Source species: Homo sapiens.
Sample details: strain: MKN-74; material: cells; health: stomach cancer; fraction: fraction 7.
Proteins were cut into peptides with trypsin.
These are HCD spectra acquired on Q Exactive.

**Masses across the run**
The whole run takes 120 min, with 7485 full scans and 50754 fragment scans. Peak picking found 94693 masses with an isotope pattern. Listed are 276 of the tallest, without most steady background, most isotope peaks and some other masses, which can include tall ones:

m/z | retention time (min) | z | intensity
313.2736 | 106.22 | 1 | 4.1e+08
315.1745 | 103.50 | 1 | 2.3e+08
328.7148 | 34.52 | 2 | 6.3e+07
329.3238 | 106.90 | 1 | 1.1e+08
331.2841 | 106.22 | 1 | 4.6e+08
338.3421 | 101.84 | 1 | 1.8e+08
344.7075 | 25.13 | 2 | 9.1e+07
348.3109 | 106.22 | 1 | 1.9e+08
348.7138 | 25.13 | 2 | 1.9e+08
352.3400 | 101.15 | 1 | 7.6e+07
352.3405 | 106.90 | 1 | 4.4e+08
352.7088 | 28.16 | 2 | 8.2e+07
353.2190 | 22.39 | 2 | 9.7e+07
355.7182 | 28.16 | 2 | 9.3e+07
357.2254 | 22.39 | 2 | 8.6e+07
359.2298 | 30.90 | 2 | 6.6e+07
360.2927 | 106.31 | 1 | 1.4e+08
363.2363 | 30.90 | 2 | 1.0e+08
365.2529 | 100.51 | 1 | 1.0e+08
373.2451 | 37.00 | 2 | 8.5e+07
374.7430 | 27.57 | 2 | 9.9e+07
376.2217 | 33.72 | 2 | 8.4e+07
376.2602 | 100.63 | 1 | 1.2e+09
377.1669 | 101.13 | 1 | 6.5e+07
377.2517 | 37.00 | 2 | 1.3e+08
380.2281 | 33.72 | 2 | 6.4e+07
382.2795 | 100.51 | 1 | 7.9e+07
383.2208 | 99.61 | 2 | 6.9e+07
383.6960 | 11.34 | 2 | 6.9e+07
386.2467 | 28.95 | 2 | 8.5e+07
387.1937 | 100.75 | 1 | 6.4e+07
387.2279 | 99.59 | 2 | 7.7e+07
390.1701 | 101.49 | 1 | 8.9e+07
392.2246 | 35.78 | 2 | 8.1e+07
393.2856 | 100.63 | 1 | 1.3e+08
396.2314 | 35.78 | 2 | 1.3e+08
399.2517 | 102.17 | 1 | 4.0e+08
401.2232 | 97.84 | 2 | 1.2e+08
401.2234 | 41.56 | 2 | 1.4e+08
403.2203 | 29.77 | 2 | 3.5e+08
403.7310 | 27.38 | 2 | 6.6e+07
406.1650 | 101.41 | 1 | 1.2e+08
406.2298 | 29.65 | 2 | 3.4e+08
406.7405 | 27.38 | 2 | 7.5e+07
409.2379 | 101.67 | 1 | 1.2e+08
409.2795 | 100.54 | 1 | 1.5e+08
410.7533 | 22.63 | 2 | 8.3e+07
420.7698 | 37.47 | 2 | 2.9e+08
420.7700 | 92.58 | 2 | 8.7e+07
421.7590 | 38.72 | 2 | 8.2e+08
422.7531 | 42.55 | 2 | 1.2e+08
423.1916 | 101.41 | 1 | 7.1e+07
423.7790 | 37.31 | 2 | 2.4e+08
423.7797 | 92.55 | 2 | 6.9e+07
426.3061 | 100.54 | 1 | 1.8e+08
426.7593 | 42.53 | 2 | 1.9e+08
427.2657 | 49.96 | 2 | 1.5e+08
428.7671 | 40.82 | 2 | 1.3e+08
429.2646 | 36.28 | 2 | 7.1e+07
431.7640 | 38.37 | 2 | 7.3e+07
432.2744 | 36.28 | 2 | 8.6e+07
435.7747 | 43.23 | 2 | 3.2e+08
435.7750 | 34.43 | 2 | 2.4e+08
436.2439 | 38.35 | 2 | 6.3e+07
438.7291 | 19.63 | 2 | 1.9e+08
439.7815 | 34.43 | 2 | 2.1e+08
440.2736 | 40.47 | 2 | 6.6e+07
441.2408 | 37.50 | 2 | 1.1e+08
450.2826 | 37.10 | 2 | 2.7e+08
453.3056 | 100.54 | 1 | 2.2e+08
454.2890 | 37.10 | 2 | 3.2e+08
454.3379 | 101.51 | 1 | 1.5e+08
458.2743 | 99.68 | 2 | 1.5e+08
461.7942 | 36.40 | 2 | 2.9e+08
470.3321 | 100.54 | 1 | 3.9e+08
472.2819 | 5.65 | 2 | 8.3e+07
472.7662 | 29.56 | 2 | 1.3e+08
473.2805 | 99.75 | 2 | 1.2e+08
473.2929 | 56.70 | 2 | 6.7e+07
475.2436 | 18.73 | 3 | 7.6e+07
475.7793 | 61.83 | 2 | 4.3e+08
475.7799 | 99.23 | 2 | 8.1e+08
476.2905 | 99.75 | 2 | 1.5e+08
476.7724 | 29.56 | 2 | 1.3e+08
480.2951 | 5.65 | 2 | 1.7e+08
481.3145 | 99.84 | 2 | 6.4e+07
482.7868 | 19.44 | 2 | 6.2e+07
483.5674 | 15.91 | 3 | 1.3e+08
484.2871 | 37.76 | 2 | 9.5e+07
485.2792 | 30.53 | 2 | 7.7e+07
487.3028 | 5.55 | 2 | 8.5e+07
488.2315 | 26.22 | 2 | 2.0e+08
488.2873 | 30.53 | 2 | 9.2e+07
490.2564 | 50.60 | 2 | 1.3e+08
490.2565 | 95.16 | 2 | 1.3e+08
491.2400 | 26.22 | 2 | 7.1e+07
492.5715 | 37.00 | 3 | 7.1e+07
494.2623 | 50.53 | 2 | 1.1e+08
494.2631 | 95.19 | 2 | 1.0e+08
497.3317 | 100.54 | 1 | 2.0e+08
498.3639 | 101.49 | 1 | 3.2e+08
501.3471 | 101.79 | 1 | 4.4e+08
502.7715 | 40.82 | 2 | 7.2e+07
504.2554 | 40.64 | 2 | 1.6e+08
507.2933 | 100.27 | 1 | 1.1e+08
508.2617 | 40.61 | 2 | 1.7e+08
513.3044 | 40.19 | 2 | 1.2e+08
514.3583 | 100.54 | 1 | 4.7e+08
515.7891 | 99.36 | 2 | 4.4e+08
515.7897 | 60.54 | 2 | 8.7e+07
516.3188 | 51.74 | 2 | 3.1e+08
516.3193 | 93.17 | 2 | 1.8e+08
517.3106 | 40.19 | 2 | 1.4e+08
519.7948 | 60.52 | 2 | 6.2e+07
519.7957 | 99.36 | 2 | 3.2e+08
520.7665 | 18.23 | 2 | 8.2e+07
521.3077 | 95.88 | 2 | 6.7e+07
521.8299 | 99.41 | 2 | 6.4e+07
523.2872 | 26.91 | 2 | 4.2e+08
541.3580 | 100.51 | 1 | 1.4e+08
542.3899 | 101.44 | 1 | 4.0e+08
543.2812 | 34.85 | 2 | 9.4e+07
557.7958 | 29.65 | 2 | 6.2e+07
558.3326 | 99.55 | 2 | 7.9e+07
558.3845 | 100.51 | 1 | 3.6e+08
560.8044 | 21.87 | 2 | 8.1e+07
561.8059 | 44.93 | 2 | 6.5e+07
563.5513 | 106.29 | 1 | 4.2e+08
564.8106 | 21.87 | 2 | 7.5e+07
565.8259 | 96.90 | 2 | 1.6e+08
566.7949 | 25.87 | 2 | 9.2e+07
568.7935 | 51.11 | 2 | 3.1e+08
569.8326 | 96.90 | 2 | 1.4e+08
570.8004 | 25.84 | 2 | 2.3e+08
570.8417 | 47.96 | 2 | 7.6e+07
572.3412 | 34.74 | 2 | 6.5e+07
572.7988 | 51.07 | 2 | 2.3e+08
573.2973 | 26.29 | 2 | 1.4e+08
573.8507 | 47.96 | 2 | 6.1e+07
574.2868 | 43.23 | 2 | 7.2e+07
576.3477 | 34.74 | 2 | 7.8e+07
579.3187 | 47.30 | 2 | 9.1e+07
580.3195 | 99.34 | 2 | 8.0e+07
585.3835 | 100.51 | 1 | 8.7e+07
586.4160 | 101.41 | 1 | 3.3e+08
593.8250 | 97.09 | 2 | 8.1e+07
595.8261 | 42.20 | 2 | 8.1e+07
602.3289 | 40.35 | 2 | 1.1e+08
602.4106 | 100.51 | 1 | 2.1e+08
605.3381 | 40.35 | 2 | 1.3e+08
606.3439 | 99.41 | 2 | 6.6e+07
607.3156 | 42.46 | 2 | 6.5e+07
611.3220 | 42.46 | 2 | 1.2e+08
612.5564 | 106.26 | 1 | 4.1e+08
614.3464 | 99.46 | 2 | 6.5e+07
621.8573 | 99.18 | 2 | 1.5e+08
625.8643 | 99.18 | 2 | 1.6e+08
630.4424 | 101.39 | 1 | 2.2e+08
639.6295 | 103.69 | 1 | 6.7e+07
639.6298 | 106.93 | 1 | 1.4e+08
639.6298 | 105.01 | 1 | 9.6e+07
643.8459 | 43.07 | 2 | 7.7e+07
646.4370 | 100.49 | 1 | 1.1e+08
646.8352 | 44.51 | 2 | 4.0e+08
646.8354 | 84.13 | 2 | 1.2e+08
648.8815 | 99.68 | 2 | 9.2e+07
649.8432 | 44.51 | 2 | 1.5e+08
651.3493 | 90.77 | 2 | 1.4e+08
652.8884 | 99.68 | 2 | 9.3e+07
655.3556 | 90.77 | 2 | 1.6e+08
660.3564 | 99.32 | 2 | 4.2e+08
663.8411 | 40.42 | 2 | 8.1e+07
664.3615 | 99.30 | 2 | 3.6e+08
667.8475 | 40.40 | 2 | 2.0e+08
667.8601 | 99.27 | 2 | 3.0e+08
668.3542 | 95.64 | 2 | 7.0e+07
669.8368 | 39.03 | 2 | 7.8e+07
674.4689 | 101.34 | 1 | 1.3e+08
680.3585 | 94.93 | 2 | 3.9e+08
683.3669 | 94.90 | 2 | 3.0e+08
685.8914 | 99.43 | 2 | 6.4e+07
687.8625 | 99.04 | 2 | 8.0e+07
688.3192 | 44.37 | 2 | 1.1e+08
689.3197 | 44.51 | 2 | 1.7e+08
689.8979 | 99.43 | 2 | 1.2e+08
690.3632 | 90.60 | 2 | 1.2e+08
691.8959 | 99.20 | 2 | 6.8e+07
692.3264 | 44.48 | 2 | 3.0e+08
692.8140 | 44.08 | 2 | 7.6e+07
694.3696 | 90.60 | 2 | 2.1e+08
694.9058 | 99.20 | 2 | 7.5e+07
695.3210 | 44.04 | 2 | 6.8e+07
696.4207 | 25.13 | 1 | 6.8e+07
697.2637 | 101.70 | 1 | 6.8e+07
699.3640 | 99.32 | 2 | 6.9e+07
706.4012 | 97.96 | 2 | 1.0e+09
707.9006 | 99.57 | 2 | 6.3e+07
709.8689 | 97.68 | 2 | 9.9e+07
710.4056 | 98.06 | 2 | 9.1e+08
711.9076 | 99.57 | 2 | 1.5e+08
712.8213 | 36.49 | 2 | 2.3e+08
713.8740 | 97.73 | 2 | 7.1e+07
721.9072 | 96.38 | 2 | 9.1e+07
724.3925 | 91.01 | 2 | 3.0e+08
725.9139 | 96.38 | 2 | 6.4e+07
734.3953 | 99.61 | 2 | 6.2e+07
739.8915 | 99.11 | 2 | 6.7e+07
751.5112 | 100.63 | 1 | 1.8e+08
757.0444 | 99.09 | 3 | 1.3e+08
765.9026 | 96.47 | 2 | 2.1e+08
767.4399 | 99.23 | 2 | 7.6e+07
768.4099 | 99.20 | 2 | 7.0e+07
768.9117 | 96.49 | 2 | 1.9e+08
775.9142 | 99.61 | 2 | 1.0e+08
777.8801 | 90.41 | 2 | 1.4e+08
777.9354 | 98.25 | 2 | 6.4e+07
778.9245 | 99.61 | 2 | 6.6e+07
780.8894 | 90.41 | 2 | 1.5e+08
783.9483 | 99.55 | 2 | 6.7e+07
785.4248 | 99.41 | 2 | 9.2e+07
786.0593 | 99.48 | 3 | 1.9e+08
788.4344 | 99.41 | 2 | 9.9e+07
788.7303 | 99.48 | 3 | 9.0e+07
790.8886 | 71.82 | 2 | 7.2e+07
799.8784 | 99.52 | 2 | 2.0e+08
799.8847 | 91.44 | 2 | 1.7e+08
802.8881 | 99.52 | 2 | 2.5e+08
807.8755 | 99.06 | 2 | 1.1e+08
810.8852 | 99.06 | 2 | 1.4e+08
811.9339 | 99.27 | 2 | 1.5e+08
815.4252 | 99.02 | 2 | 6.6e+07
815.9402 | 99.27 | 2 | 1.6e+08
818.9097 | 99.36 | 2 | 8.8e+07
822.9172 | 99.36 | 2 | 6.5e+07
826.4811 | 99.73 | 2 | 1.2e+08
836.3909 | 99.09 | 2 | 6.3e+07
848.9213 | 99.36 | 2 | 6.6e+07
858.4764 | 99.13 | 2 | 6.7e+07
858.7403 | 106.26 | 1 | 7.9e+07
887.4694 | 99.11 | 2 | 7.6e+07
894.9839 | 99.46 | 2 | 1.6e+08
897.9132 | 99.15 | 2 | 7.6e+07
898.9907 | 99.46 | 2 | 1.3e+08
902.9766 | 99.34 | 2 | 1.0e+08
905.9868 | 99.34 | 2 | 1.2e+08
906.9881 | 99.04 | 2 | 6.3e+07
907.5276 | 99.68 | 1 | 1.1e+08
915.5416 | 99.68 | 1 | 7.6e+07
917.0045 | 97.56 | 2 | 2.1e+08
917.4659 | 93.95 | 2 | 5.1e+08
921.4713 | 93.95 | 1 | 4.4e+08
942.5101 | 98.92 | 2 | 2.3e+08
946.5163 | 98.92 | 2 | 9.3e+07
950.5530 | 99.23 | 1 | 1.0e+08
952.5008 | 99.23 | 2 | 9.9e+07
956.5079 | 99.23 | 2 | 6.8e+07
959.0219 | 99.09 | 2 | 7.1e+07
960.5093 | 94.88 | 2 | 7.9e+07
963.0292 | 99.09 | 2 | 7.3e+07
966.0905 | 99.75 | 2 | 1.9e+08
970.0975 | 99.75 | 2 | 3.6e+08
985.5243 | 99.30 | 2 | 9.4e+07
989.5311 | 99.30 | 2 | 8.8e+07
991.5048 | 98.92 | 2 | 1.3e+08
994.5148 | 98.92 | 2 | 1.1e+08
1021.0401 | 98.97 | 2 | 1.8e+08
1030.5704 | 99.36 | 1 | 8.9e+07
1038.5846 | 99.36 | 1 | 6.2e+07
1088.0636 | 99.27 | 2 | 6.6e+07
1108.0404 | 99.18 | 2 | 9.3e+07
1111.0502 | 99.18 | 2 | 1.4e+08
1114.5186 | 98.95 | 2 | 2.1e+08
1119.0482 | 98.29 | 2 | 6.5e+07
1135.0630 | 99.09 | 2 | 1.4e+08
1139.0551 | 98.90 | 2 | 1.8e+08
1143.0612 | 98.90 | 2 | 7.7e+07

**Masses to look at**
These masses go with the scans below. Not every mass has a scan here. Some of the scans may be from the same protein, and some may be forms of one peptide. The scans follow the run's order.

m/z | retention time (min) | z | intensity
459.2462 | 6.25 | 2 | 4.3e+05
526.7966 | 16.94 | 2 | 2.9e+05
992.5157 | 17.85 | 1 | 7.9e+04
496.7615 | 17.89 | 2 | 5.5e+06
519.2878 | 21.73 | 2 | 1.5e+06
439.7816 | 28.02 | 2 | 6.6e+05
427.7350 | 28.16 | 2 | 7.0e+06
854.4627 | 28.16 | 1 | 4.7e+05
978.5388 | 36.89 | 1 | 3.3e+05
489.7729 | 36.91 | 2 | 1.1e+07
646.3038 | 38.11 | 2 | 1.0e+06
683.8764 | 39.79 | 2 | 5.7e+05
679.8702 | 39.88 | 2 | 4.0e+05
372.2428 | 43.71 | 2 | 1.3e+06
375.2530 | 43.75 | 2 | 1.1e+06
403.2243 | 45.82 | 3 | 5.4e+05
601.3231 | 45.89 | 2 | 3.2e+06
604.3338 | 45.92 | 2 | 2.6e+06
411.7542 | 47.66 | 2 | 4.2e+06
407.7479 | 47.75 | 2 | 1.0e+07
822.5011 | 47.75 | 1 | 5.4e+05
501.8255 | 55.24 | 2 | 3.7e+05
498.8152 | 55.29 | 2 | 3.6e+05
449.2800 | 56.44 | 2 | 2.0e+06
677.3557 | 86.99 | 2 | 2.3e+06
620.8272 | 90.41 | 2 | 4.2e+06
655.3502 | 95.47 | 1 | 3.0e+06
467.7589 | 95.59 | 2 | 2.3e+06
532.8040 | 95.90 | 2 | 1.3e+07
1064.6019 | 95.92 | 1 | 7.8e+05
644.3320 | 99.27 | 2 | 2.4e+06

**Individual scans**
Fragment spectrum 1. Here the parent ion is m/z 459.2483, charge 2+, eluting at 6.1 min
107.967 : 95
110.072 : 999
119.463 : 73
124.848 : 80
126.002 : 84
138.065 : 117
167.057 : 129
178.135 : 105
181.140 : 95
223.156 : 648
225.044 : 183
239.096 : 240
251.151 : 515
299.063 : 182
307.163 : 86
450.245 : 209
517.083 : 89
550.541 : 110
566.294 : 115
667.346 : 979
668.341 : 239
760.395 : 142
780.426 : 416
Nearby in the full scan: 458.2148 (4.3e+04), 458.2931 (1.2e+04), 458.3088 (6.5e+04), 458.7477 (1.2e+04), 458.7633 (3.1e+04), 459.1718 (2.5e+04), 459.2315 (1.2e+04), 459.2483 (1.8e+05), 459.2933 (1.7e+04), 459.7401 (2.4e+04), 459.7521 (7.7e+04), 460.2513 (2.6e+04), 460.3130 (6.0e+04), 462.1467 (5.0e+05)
Marked peaks:
Imm-H: 110.072
y1: 181.140
a2: 223.156
b2: 251.151
p-H2O²⁺: 450.245
y5: 566.294
y6: 667.346
y7: 780.426
Best match: HLTSNSPR[Label:13C(6)]
Posterior probability: 0.98
Lower-ranked matches: none found

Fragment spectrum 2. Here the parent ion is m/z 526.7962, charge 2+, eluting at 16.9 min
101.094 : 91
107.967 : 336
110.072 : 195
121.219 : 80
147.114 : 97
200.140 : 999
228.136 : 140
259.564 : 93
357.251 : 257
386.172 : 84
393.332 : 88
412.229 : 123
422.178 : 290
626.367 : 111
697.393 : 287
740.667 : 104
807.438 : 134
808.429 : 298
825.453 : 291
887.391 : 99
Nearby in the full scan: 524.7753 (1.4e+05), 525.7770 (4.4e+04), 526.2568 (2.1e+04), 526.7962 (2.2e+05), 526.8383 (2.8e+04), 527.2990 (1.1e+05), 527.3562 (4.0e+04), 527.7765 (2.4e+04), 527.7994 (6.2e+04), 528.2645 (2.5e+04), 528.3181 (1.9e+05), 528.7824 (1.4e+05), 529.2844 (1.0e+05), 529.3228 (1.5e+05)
Marked peaks:
Imm-H: 110.072
y1: 147.114
a2: 200.140
b2: 228.136
y3: 412.229
y5: 626.367
y6: 697.393
y7-H2O: 807.438
y7-NH3: 808.429
y7: 825.453
Best match: NIQATLHQK
Posterior probability: 0.99
Lower-ranked matches: none found

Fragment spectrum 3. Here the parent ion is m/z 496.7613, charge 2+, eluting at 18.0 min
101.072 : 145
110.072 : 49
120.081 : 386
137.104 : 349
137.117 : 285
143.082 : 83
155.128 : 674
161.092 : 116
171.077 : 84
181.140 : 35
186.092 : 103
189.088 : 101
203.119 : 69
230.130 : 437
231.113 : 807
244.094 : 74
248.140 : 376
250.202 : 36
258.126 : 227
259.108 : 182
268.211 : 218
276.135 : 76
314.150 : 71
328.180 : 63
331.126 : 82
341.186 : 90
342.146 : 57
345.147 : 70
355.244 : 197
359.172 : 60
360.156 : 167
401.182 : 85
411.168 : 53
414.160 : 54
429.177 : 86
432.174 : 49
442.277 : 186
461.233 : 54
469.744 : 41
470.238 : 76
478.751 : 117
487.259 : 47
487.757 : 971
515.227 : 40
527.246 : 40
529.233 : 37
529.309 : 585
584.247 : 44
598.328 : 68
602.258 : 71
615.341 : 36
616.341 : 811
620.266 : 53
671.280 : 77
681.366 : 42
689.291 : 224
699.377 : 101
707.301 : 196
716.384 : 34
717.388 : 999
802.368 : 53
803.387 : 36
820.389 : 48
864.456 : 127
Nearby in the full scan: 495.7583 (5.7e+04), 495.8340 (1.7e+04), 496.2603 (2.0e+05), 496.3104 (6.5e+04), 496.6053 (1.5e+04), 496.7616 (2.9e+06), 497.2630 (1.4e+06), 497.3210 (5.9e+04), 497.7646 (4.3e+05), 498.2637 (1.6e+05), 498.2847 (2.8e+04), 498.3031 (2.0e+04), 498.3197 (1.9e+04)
Marked peaks:
a1: 101.072
Imm-F: 120.081
y1-H2O: 137.117
y1: 155.128
int. TS-CO: 161.092
int. TS-H2O: 171.077
int. TS: 189.088
a2: 248.140
y2-H2O: 250.202
b2-H2O: 258.126
b2-NH3: 259.108
y2: 268.211
b2: 276.135
y3: 355.244
b3-H2O: 359.172
b3-NH3: 360.156
y4: 442.277
p-H2O²⁺: 487.757
y5: 529.309
y6-H2O: 598.328
y6: 616.341
b6-H2O: 620.266
y7-H2O: 699.377
b7-H2O: 707.301
y7: 717.388
b8-H2O: 820.389
y8: 864.456
Best match: QFTSSSSIK[Label:13C(6)15N(2)]
Posterior probability: 0.99
Lower-ranked matches: none found

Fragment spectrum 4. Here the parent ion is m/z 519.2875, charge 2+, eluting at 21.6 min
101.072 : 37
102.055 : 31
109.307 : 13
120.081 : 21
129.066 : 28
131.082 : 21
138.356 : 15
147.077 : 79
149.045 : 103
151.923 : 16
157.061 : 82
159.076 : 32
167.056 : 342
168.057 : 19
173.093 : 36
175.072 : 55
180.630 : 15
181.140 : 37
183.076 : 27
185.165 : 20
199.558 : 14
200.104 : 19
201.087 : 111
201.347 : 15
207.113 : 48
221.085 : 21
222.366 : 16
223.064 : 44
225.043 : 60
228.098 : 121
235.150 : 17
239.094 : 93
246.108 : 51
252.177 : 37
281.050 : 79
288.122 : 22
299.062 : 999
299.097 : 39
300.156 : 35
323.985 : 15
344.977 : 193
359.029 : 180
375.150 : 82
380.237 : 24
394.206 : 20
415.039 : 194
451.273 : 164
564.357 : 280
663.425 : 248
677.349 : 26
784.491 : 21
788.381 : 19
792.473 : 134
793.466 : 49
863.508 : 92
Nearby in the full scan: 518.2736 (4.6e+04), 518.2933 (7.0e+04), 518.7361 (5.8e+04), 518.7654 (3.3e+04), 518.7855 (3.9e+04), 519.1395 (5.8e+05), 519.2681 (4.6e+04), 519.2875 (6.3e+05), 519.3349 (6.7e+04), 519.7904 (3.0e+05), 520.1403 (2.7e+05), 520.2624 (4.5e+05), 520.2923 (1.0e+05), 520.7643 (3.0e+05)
Marked peaks:
Imm-Q: 101.072
Imm-E: 102.055
a2: 147.077
b2-H2O: 157.061
b2: 175.072
y1: 181.140
b3-H2O: 228.098
y2-NH3: 235.150
b3: 246.108
y2: 252.177
int. SAE: 288.122
int. AEV: 300.156
b4: 375.150
y3: 380.237
y4: 451.273
y5: 564.357
y6: 663.425
y7: 792.473
y8: 863.508
Best match: SSAEVIAQAR[Label:13C(6)]
Posterior probability: 0.99
Lower-ranked matches: none found

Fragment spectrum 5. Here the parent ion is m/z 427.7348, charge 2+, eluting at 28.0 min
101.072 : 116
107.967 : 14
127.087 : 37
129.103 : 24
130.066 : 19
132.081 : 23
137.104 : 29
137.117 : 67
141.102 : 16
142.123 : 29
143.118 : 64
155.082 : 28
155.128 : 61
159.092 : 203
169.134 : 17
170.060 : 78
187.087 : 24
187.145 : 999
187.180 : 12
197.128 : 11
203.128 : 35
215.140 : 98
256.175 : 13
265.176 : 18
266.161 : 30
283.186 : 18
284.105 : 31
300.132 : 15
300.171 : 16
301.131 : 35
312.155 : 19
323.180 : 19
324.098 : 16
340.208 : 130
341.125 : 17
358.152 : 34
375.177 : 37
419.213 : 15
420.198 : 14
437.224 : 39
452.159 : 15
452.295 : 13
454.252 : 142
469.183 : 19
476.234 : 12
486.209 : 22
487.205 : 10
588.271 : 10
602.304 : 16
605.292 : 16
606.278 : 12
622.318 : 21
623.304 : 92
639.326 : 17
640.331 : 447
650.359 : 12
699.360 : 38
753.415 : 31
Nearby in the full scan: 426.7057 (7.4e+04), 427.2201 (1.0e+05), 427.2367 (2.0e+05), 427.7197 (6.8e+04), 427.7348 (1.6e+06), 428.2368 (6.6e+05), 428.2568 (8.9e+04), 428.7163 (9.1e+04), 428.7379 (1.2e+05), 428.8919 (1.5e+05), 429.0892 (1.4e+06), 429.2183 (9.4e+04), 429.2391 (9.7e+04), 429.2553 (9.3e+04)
Marked peaks:
Imm-Q: 101.072
y1-H2O: 137.117
y1: 155.128
Imm-W: 159.092
a2: 187.145
b2-H2O: 197.128
b2: 215.140
y2-H2O: 265.176
y2-NH3: 266.161
y2: 283.186
int. NGQ: 300.132
int. LW: 300.171
int. WN: 301.131
y5-NH3²⁺: 312.155
y3-NH3: 323.180
y3: 340.208
int. WNG: 358.152
y4-NH3: 437.224
y4: 454.252
int. WNGQ: 486.209
y5-NH3: 623.304
y5: 640.331
y6: 753.415
Best match: TLWNGQK[Label:13C(6)15N(2)]
Posterior probability: 0.99
Lower-ranked matches: none found

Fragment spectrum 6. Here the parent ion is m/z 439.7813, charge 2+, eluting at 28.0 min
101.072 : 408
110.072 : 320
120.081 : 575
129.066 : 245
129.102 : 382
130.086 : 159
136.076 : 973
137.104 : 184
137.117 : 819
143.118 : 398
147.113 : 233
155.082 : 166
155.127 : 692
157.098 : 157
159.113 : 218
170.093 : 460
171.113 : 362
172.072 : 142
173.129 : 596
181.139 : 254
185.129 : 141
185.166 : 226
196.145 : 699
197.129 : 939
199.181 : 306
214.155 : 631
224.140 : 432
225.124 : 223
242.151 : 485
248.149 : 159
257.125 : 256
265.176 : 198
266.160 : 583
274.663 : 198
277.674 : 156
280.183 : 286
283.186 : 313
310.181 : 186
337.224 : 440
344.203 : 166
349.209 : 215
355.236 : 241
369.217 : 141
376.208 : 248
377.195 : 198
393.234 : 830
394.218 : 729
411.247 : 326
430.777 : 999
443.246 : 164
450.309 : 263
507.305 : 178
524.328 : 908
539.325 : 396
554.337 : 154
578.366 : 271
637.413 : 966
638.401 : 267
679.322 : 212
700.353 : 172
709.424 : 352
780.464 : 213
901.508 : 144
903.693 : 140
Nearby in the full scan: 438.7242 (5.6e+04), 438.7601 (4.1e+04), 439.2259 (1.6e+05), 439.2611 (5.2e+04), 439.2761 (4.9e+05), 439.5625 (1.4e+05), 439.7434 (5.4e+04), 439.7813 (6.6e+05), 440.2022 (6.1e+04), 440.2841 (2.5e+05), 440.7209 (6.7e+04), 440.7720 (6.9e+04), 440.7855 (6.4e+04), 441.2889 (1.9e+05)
Marked peaks:
a1: 101.072
y1-H2O: 137.117
y1: 155.127
a2: 214.155
b2-H2O: 224.140
b2-NH3: 225.124
b2: 242.151
y2-H2O: 265.176
y2-NH3: 266.160
y2: 283.186
b3-H2O: 337.224
b3: 355.236
y3-H2O: 393.234
y3-NH3: 394.218
y3: 411.247
p-H2O²⁺: 430.777
b4-H2O: 450.309
y4-NH3: 507.305
y4: 524.328
b5-H2O: 578.366
y5: 637.413
Best match: QLLIQQK[Label:13C(6)15N(2)]
Posterior probability: 0.50
Lower-ranked matches: QLLLQQK[Label:13C(6)15N(2)] (0.50)
These differ only by I and L, which have the same mass.

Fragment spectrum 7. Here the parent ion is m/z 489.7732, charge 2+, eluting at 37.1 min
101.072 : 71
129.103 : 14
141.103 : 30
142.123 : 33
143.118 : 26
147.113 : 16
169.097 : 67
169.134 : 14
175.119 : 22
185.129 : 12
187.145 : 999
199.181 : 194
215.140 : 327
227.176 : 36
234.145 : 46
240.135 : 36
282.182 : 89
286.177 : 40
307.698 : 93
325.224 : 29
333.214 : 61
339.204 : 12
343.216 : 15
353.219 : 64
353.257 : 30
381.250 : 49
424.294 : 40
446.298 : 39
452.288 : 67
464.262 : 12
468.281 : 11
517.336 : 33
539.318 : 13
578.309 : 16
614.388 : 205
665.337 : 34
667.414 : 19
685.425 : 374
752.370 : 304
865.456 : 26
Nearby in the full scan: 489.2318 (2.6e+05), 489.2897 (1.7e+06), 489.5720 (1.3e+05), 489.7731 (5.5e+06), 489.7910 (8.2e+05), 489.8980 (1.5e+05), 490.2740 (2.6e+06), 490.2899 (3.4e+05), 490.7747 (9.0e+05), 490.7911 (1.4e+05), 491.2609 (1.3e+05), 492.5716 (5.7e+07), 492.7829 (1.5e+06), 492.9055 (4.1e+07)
Marked peaks:
y1: 175.119
a2: 199.181
b2: 227.176
y4: 464.262
y5: 578.309
y6: 665.337
y7: 752.370
y8: 865.456
Best match: LISSNAAFR
Posterior probability: 0.99
Lower-ranked matches: none found

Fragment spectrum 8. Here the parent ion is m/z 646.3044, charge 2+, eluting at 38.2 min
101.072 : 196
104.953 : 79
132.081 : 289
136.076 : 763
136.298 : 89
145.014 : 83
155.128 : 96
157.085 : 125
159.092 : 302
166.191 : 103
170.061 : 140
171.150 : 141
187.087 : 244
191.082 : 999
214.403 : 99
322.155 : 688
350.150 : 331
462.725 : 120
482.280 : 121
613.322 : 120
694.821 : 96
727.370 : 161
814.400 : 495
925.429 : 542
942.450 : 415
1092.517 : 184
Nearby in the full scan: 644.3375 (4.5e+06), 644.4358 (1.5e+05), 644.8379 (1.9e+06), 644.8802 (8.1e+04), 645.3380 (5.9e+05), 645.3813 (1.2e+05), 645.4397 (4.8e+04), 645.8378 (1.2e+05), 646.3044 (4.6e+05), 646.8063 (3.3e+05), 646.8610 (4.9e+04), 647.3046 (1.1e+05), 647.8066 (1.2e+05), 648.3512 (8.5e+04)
Marked peaks:
Imm-Q: 101.072
Imm-Y: 136.076
y1: 155.128
Imm-W: 159.092
a2: 322.155
b2: 350.150
y8-H2O²⁺: 462.725
y4: 482.280
y5: 613.322
y6: 727.370
y7: 814.400
y8-NH3: 925.429
y8: 942.450
Best match: YWQSNMNNVK[Label:13C(6)15N(2)]
Posterior probability: 0.99
Lower-ranked matches: none found

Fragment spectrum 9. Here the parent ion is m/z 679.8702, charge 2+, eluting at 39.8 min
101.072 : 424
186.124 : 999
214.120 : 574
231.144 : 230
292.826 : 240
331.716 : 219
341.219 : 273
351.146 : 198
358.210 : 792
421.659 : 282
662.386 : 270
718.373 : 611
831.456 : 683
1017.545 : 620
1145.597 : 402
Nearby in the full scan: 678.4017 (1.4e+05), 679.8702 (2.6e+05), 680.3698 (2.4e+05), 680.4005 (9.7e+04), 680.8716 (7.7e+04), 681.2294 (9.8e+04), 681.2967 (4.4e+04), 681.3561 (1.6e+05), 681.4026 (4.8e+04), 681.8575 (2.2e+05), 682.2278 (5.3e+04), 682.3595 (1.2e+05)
Marked peaks:
Imm-Q: 101.072
a2: 186.124
b2: 214.120
y3: 358.210
y7: 718.373
y8: 831.456
y10: 1017.545
y11: 1145.597
Best match: NVQSVITTSAPNK
Posterior probability: 0.90
Lower-ranked matches: none found

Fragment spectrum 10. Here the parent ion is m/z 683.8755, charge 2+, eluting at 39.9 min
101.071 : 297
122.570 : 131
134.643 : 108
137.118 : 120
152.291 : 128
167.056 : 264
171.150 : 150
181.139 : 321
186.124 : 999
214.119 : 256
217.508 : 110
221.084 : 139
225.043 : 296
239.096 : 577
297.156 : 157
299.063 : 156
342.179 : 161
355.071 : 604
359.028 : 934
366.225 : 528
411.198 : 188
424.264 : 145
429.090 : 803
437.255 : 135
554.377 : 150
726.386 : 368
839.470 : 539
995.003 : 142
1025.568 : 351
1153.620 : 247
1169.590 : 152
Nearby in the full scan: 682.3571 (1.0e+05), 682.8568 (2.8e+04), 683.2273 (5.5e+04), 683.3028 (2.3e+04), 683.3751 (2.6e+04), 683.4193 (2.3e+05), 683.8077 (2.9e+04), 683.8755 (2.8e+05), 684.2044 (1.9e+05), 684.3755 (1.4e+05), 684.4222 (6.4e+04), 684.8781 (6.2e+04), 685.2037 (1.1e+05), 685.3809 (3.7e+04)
Compared with scan 9, the neutral mass is about 8.01 Da heavier. Recurring here: that scan's b2. Shifted by that mass: that scan's y3 to 366.225, y7 to 726.386, y8 to 839.470, y10 to 1025.568, y11 to 1153.620.
Marked peaks:
Imm-Q: 101.071
a2: 186.124
b2: 214.119
b3: 342.179
y3: 366.225
b4-H2O: 411.198
y4: 437.255
y7: 726.386
y8: 839.470
y10: 1025.568
y11: 1153.620
Best match: NVQSVITTSAPNK[Label:13C(6)15N(2)]
Posterior probability: 0.99
Lower-ranked matches: none found

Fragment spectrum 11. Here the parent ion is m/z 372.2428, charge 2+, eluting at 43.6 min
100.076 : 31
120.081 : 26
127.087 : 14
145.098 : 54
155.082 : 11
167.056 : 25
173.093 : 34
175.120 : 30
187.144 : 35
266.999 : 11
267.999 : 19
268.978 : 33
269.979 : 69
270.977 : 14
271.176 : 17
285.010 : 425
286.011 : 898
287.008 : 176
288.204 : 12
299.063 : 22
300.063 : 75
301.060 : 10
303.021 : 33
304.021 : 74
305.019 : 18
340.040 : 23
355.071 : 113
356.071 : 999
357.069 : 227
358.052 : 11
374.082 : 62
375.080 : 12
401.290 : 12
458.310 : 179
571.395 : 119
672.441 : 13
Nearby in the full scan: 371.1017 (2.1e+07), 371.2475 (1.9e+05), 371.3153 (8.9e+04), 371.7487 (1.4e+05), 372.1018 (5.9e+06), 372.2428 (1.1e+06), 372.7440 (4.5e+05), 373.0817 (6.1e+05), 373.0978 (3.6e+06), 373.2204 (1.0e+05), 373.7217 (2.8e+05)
Marked peaks:
a2: 145.098
b2-H2O: 155.082
b2: 173.093
y1: 175.120
y2-NH3: 271.176
y2: 288.204
y3: 401.290
y4: 458.310
y5: 571.395
y6: 672.441
Best match: ATIGLIR
Posterior probability: 0.90
Lower-ranked matches: none found

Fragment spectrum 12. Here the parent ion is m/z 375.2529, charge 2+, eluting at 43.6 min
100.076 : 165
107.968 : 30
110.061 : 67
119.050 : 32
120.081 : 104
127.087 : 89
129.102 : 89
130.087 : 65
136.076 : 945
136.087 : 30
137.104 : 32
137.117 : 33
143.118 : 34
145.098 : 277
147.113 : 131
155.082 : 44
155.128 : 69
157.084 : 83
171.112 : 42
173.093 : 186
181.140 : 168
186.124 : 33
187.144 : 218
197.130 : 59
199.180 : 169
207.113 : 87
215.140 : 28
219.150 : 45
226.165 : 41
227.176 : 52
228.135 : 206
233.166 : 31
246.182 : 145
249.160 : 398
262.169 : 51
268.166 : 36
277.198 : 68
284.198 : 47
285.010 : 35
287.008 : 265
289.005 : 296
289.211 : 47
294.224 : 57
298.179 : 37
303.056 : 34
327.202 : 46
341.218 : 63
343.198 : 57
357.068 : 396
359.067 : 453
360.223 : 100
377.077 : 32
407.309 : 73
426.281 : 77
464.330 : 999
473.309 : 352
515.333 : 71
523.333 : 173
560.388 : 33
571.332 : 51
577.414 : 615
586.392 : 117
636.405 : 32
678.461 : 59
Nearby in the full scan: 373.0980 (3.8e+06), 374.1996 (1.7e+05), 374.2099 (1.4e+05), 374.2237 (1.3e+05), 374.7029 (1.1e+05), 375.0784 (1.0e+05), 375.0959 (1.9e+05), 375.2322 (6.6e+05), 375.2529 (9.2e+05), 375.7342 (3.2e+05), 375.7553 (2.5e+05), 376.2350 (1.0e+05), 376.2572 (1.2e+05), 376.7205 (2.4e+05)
Compared with scan 11, this peptide measures about 6.02 Da heavier. Recurring here: scan 11's b2. Moved by the same mass: that scan's y1 to 181.140, y2 to 294.224, y3 to 407.309, y4 to 464.330, y5 to 577.414.
Marked peaks:
a2: 145.098
b2-H2O: 155.082
b2: 173.093
y1: 181.140
b3-H2O: 268.166
y2-NH3: 277.198
int. IGL: 284.198
y5²⁺: 289.211
y2: 294.224
b4: 343.198
y3: 407.309
y4: 464.330
y5-NH3: 560.388
y5: 577.414
y6: 678.461
Best match: ATIGLIR[Label:13C(6)]
Posterior probability: 0.99
Lower-ranked matches: none found

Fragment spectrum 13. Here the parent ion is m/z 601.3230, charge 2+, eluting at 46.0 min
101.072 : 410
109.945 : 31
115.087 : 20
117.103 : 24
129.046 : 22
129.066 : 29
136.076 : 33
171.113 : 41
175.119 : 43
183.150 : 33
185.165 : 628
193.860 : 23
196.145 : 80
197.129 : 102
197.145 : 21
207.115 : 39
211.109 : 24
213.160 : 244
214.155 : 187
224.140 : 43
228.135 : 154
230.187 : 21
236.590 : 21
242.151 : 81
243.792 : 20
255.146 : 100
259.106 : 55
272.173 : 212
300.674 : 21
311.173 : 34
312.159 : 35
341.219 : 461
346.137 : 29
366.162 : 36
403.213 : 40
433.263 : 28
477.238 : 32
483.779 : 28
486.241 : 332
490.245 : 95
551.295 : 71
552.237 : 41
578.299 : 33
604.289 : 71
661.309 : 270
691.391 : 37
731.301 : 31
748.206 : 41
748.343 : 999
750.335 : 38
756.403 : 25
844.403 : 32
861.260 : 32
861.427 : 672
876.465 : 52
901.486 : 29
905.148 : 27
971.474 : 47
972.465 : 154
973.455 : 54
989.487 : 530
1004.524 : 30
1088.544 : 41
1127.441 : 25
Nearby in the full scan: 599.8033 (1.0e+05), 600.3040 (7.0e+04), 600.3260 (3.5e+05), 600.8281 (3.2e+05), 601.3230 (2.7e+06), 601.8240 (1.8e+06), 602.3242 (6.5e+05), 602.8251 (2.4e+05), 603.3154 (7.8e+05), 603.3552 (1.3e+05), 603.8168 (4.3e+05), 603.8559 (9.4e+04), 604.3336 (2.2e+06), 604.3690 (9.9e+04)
Marked peaks:
Imm-Q: 101.072
y1: 175.119
a2: 185.165
b2: 213.160
int. QI-CO: 214.155
int. VQ: 228.135
int. QI: 242.151
y2-NH3: 255.146
int. SGN: 259.106
y2: 272.173
b3: 341.219
int. SGNS: 346.137
y7-NH3²⁺: 366.162
y3: 403.213
y9-H2O²⁺: 486.241
y4: 490.245
y5: 604.289
y6: 661.309
y7: 748.343
y8-NH3: 844.403
y8: 861.427
y9-H2O: 971.474
y9-NH3: 972.465
y9: 989.487
Best match: IVQISGNSMPR
Posterior probability: 0.99
Lower-ranked matches: none found

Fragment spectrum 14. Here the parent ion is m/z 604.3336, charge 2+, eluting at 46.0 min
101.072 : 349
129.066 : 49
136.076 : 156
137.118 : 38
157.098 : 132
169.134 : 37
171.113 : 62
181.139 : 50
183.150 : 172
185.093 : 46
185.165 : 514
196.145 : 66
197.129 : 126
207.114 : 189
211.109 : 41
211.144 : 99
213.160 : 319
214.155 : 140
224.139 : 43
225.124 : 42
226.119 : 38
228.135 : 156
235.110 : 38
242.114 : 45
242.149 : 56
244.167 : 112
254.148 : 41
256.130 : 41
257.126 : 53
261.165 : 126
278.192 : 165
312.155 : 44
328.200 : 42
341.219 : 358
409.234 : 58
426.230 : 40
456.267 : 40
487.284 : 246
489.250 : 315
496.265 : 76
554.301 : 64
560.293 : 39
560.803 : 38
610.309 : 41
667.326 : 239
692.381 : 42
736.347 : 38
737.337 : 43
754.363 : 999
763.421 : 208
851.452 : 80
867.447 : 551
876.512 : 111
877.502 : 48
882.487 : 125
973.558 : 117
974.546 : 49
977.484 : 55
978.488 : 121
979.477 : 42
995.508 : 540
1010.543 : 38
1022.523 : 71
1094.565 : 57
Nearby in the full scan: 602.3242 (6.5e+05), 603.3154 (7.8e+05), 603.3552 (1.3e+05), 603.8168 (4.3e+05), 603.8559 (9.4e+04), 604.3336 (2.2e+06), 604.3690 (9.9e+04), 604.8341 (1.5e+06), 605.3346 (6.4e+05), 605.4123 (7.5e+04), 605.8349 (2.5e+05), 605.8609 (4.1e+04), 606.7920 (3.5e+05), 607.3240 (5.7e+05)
Against scan 13, the neutral mass is about 6.02 Da heavier. Shared peaks include that scan's b2 and b3. Shifted by that mass: scan 13's y1 to 181.139, y2 to 278.192, y3 to 409.234, y4 to 496.265, y5 to 610.309.
Marked peaks:
Imm-Q: 101.072
y1: 181.139
a2: 185.165
b2: 213.160
int. QI-CO: 214.155
int. VQ: 228.135
int. QI: 242.149
y2-NH3: 261.165
y2: 278.192
b3: 341.219
y3: 409.234
y9-H2O²⁺: 489.250
y4: 496.265
y5: 610.309
y6: 667.326
y7-H2O: 736.347
y7-NH3: 737.337
y7: 754.363
y8: 867.447
y9: 995.508
y10: 1094.565
Best match: IVQISGNSMPR[Label:13C(6)]
Posterior probability: 0.99
Lower-ranked matches: none found

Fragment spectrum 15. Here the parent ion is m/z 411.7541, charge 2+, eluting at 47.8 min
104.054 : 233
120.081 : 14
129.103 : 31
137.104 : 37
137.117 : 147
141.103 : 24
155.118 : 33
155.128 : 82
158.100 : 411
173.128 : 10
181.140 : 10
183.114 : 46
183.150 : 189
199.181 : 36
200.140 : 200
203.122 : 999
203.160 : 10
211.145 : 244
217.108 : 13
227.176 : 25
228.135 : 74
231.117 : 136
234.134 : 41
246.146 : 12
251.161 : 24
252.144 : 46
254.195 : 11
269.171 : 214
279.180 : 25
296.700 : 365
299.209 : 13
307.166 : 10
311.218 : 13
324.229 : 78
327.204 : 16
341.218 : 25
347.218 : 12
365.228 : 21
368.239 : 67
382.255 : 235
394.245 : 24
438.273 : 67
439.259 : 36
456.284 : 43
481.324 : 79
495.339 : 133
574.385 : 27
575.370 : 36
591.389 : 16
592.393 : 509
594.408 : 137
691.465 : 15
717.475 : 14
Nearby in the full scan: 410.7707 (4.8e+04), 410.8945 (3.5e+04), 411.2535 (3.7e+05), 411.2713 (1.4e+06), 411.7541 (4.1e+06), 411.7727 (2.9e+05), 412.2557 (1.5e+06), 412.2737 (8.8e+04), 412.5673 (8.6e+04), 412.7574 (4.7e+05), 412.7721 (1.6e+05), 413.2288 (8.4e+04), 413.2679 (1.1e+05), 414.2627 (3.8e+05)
Marked peaks:
Imm-M: 104.054
y1-H2O: 137.117
y1: 155.128
int. PL-CO: 183.150
int. LL-CO: 199.181
int. LN-CO: 200.140
a2: 203.122
int. PL: 211.145
int. LL: 227.176
int. LN: 228.135
b2: 231.117
y2-H2O: 251.161
y2-NH3: 252.144
y2: 269.171
y5²⁺: 296.700
int. PLL: 324.229
int. LLN: 341.218
y3-NH3: 365.228
y3: 382.255
int. PLLN: 438.273
y4: 495.339
y5-NH3: 575.370
y5: 592.393
y6: 691.465
Best match: MVPLLNK[Label:13C(6)15N(2)]
Posterior probability: 0.99
Lower-ranked matches: none found

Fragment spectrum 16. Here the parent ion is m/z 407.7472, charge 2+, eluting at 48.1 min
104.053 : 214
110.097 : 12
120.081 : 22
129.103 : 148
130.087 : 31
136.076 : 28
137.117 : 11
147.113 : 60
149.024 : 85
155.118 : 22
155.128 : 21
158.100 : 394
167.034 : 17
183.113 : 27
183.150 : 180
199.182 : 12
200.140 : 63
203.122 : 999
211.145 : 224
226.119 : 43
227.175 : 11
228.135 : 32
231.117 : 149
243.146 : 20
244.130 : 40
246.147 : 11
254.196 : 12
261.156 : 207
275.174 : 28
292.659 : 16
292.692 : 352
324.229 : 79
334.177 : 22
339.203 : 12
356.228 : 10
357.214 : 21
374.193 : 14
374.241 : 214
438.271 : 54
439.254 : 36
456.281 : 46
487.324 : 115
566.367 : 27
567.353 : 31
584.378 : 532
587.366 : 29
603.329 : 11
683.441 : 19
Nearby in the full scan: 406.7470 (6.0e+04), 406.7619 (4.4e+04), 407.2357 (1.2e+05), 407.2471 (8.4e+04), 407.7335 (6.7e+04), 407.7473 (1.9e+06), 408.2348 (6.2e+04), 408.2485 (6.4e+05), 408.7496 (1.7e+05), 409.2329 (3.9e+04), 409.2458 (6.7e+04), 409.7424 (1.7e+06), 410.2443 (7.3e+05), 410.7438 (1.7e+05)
Compared with scan 15, this peptide measures about 8.01 Da lighter. Shared peaks include scan 15's b2. Shifted by that mass: scan 15's y1 to 147.113, y2 to 261.156, y3 to 374.241, y4 to 487.324, y5 to 584.378.
Marked peaks:
Imm-M: 104.053
y1-H2O: 129.103
y1-NH3: 130.087
y1: 147.113
int. PL-CO: 183.150
int. LL-CO: 199.182
int. LN-CO: 200.140
a2: 203.122
int. PL: 211.145
int. LL: 227.175
int. LN: 228.135
b2: 231.117
y2-H2O: 243.146
y2-NH3: 244.130
y2: 261.156
y5²⁺: 292.692
int. PLL: 324.229
y3-H2O: 356.228
y3-NH3: 357.214
y3: 374.241
int. PLLN: 438.271
y4: 487.324
y5-NH3: 567.353
y5: 584.378
y6: 683.441
Best match: MVPLLNK
Posterior probability: 0.99
Lower-ranked matches: none found

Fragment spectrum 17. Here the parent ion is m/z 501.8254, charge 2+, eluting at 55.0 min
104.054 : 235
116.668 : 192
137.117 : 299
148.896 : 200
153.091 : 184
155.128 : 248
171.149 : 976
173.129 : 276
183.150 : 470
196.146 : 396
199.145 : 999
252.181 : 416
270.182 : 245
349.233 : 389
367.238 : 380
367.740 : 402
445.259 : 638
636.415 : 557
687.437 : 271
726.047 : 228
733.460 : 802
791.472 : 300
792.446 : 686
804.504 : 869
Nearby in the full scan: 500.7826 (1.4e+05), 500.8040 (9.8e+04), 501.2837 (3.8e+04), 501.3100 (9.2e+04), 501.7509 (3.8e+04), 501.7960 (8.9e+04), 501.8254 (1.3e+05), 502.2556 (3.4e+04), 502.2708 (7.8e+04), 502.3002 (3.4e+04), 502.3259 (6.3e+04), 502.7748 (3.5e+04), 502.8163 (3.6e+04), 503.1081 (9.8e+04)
Marked peaks:
a2: 171.149
b2: 199.145
y2: 252.181
b3: 270.182
b4: 367.238
y6: 636.415
y7: 733.460
y8: 804.504
Best match: VVAPSIIAAR[Label:13C(6)]
Posterior probability: 0.50
Lower-ranked matches: none found

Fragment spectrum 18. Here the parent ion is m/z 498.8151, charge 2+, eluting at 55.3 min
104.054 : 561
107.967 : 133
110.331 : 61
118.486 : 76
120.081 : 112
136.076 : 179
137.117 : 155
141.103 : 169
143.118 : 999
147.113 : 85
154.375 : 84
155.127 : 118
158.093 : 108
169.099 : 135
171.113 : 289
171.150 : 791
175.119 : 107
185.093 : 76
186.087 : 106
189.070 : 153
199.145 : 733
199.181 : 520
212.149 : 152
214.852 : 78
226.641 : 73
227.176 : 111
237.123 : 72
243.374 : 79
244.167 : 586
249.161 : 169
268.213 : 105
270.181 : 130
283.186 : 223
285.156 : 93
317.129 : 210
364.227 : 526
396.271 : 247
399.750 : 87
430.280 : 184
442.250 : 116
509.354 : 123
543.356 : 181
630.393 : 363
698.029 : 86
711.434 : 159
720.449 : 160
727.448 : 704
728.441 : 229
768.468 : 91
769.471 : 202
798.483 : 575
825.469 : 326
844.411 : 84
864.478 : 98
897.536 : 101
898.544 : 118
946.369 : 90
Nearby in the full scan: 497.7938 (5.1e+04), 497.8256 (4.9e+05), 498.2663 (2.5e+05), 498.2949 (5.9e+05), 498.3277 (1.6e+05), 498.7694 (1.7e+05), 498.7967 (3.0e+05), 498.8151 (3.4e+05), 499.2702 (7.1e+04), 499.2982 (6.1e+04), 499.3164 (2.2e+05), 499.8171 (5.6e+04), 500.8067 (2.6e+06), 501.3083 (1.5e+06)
Marked peaks:
y1-NH3: 158.093
a2: 171.150
y1: 175.119
b2: 199.145
b3: 270.181
y7²⁺: 364.227
y8²⁺: 399.750
y4: 430.280
y5: 543.356
y6: 630.393
y7: 727.448
y8: 798.483
Best match: VVAPSIIAAR
Posterior probability: 0.99
Lower-ranked matches: none found

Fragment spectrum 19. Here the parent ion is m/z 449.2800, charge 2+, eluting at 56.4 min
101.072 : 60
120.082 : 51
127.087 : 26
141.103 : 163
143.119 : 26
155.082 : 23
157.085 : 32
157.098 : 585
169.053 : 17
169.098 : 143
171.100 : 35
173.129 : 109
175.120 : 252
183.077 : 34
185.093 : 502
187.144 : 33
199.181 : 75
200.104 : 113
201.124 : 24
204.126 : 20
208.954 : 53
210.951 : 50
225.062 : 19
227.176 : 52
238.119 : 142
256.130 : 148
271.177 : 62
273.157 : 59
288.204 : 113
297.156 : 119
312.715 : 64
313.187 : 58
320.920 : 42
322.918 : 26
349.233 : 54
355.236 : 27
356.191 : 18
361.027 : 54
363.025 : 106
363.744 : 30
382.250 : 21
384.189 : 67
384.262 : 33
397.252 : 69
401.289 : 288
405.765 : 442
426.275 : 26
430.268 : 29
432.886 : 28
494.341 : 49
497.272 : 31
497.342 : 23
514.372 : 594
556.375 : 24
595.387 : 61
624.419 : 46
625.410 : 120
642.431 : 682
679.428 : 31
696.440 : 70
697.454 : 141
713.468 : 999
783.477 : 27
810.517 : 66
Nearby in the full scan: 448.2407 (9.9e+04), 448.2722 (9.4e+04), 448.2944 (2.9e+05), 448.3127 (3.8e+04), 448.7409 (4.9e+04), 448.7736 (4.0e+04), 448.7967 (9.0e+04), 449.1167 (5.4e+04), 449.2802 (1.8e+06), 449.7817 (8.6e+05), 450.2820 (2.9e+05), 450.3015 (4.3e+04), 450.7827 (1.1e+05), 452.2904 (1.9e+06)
Marked peaks:
Imm-Q: 101.072
int. PA-CO: 141.103
a2: 157.098
int. PA: 169.098
y1: 175.120
b2: 185.093
int. IL-CO: 199.181
int. AQ: 200.104
int. IL: 227.176
b3-H2O: 238.119
b3: 256.130
y2-NH3: 271.177
y2: 288.204
int. PAQ: 297.156
int. AQI: 313.187
int. QIL: 355.236
a4: 356.191
b4: 384.189
y3-NH3: 384.262
y7-NH3²⁺: 397.252
y3: 401.289
y7²⁺: 405.765
int. AQIL: 426.275
b5: 497.272
y4-NH3: 497.342
y4: 514.372
y5-NH3: 625.410
y5: 642.431
y6-NH3: 696.440
y6: 713.468
y7: 810.517
Best match: SPAQILLR
Posterior probability: 0.95
Lower-ranked matches: SPAQILIR (0.05)
These differ only by I and L, which have the same mass.

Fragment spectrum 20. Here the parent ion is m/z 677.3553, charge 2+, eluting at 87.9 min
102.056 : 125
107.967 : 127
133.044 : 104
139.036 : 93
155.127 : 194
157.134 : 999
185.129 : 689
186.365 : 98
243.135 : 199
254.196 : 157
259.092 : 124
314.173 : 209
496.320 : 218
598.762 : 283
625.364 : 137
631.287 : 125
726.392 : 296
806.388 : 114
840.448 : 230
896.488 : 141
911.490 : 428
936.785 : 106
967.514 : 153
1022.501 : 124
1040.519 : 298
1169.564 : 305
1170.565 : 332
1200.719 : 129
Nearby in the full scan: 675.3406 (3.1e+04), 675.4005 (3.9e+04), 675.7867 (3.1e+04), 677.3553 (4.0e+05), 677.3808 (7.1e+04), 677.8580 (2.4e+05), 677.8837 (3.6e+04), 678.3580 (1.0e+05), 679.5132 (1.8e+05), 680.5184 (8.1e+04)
Marked peaks:
Imm-E: 102.056
y1: 155.127
a2: 157.134
b2: 185.129
int. LE: 243.135
y2: 254.196
int. EE: 259.092
b3: 314.173
y4: 496.320
y5: 625.364
y7: 840.448
y8: 911.490
y9: 1040.519
y10: 1169.564
y10+i: 1170.565
Best match: ALEEANTELEVK[Label:13C(6)15N(2)]
Posterior probability: 0.99
Lower-ranked matches: none found

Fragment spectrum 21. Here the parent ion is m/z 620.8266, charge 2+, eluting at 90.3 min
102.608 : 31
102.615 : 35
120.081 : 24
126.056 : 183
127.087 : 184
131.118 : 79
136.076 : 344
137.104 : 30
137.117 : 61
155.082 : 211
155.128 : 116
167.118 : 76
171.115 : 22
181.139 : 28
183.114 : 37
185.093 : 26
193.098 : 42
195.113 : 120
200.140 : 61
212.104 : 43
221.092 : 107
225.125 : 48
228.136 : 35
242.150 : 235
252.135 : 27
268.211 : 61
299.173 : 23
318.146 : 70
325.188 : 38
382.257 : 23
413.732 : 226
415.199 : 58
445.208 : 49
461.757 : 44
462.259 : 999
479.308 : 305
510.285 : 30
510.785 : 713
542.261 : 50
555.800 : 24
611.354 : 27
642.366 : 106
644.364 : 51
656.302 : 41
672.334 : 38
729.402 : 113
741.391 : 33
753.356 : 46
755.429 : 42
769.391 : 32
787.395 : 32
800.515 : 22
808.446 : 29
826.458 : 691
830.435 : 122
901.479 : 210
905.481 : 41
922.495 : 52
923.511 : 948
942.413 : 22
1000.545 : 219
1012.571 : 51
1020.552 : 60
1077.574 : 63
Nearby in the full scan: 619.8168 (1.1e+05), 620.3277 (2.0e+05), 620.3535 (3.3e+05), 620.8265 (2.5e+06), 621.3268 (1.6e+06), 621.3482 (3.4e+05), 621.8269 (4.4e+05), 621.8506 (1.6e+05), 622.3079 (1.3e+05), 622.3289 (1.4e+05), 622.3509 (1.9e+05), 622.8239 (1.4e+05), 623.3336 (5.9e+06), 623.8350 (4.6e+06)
Marked peaks:
int. GP-CO: 127.087
Imm-Y: 136.076
y1-H2O: 137.117
int. GP: 155.082
y1: 155.128
int. PP-CO: 167.118
int. PS: 185.093
a2: 193.098
int. PP: 195.113
int. NL-CO: 200.140
int. PN: 212.104
b2: 221.092
int. NL: 228.136
int. GPP: 252.135
y2: 268.211
b3: 318.146
int. PNL: 325.188
y3: 382.257
y7²⁺: 413.732
b4: 415.199
int. PPSY: 445.208
y8²⁺: 462.259
y4: 479.308
y9²⁺: 510.785
int. PPPSY: 542.261
y5: 642.366
int. PPSYPN: 656.302
int. PSYPNL: 672.334
y6: 729.402
y7-H2O: 808.446
y7: 826.458
y8: 923.511
y10: 1077.574
Best match: YGPPPSYPNLK[Label:13C(6)15N(2)]
Posterior probability: 0.99
Lower-ranked matches: none found

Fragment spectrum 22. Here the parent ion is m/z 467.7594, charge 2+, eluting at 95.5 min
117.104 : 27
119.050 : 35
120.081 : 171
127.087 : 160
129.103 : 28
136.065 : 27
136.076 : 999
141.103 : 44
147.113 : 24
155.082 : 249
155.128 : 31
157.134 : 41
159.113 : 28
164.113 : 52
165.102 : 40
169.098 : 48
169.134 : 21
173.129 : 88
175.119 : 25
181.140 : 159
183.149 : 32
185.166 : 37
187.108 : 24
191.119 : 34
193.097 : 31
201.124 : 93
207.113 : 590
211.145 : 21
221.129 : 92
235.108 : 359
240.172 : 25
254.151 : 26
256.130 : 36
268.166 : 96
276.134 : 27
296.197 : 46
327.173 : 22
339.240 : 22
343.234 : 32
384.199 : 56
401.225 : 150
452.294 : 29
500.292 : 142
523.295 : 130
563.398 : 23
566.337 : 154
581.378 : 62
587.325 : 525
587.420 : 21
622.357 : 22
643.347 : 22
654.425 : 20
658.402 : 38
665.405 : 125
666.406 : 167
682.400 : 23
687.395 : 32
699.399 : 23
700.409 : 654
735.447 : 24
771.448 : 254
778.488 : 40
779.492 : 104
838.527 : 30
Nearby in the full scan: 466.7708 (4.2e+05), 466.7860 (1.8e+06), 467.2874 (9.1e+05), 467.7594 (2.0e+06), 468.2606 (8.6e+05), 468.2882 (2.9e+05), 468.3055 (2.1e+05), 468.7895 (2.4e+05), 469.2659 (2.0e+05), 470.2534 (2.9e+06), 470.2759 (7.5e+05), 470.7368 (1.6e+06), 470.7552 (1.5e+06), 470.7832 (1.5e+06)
Marked peaks:
Imm-Y: 136.076
int. SV-CO: 159.113
y1-NH3: 164.113
int. SV-H2O: 169.098
int. LS-CO: 173.129
y1: 181.140
int. SV: 187.108
int. LS: 201.124
a2: 207.113
b2: 235.108
y2-NH3: 327.173
y3-NH3: 384.199
y3: 401.225
y4: 500.292
y5: 587.325
y6-H2O: 682.400
y6: 700.409
y7: 771.448
Best match: YALSVGYR[Label:13C(6)]
Posterior probability: 0.99
Lower-ranked matches: none found

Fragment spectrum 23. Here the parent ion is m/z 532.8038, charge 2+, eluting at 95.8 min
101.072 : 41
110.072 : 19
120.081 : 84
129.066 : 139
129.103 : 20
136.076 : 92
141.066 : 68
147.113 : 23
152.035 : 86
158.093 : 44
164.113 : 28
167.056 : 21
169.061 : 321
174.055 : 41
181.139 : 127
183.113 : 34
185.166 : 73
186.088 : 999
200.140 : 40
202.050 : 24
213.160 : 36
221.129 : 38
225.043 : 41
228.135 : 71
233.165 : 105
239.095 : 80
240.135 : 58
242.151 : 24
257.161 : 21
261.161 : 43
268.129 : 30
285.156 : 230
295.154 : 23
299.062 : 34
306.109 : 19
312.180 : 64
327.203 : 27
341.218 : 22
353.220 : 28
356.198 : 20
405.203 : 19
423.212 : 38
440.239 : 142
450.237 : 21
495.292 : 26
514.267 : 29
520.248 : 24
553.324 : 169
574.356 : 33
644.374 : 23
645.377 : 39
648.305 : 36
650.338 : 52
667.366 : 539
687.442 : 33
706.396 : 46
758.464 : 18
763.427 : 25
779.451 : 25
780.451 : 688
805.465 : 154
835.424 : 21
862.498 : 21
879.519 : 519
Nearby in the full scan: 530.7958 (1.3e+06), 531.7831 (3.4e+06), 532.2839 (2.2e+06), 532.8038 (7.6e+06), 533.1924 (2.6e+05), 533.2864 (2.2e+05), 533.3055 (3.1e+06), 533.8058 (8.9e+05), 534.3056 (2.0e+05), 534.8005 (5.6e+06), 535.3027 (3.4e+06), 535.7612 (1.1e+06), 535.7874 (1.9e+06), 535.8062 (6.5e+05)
Marked peaks:
Imm-Q: 101.072
a2: 158.093
y1-NH3: 164.113
b2-NH3: 169.061
y1: 181.139
int. VL-CO: 185.166
b2: 186.088
int. QV-CO: 200.140
int. VL: 213.160
int. QV: 228.135
int. IQ: 242.151
a3: 257.161
b3-NH3: 268.129
b3: 285.156
y2-NH3: 295.154
y2: 312.180
int. VLN: 327.203
int. QVL: 341.218
y3-NH3: 423.212
y3: 440.239
y4: 553.324
y5-NH3: 650.338
y5: 667.366
y6-NH3: 763.427
y6: 780.451
y7-NH3: 862.498
y7: 879.519
Best match: GQVLNIQMR[Label:13C(6)]
Posterior probability: 0.99
Lower-ranked matches: none found

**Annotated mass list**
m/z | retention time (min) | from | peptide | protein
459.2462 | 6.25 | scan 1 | HLTSNSPR[Label:13C(6)] | JUP
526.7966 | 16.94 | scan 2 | NIQATLHQK | EEA1
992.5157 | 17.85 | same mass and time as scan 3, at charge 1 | QFTSSSSIK[Label:13C(6)15N(2)] | KRT17 (or a close relative), a contaminant
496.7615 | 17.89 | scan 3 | QFTSSSSIK[Label:13C(6)15N(2)] | KRT17 (or a close relative), a contaminant
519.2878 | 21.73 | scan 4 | SSAEVIAQAR[Label:13C(6)] | DPYSL2
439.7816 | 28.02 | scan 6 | QLLIQQK[Label:13C(6)15N(2)] (I or L uncertain) | EEA1 (or a close relative)
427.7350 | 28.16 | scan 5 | TLWNGQK[Label:13C(6)15N(2)] | CAP1
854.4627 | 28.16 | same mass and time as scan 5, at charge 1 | TLWNGQK[Label:13C(6)15N(2)] | CAP1
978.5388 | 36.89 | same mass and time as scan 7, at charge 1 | LISSNAAFR | ARHGEF16
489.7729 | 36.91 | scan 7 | LISSNAAFR | ARHGEF16
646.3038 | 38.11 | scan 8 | YWQSNMNNVK[Label:13C(6)15N(2)] | WDR33
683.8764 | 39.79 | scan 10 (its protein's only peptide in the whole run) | NVQSVITTSAPNK[Label:13C(6)15N(2)] | INTS2 (rests on one peptide)
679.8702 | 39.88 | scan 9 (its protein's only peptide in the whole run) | NVQSVITTSAPNK | INTS2 (rests on one peptide)
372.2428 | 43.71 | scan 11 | ATIGLIR | JUP
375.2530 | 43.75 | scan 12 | ATIGLIR[Label:13C(6)] | JUP
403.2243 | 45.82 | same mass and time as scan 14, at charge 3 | IVQISGNSMPR[Label:13C(6)] | SLTM
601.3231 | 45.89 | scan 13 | IVQISGNSMPR | SLTM
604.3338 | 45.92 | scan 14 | IVQISGNSMPR[Label:13C(6)] | SLTM
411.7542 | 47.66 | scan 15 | MVPLLNK[Label:13C(6)15N(2)] | JUP
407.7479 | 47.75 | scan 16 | MVPLLNK | JUP
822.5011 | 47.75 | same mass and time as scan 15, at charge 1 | MVPLLNK[Label:13C(6)15N(2)] | JUP
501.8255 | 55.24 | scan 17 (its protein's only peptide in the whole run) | VVAPSIIAAR[Label:13C(6)] (uncertain) | CNEP1R1, if the peptide is right (rests on one peptide)
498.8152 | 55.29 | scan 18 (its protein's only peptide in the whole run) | VVAPSIIAAR | CNEP1R1 (rests on one peptide)
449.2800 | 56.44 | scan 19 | SPAQILLR | AKR1A1 (or a close relative)
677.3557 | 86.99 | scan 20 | ALEEANTELEVK[Label:13C(6)15N(2)] | KRT17 (or a close relative), a contaminant
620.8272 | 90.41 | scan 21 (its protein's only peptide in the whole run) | YGPPPSYPNLK[Label:13C(6)15N(2)] | SF3B2 (rests on one peptide)
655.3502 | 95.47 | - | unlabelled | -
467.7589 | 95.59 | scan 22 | YALSVGYR[Label:13C(6)] | AKR1A1
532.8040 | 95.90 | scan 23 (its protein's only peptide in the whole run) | GQVLNIQMR[Label:13C(6)] | SSB (rests on one peptide)
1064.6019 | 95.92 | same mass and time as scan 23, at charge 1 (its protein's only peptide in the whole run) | GQVLNIQMR[Label:13C(6)] | SSB (rests on one peptide)
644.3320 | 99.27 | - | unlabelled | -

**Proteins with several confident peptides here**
- Scans 1, 11, 12, 15 and 16: 3 peptides of Junction plakoglobin (JUP, P14923). These scans cover residues 273-279, 360-367 and 500-506 of its 745 residues.
- Scans 2 and 6: 2 peptides of Early endosome antigen 1 (EEA1, Q15075). These scans cover residues 334-342 and 1166-1172 of its 1411 residues. 1 of the peptides could also come from a close relative.
- Scans 3 and 20: 2 peptides of Keratin, type I cytoskeletal 17 (KRT17, Q04695), a common contaminant. These scans cover residues 7-15 and 104-115 of its 432 residues.
- Scans 19 and 22: 2 peptides of Aldo-keto reductase family 1 member A1 (AKR1A1, P14550). These scans cover residues 35-42 and 244-251 of its 325 residues. 1 of the peptides could also come from a close relative.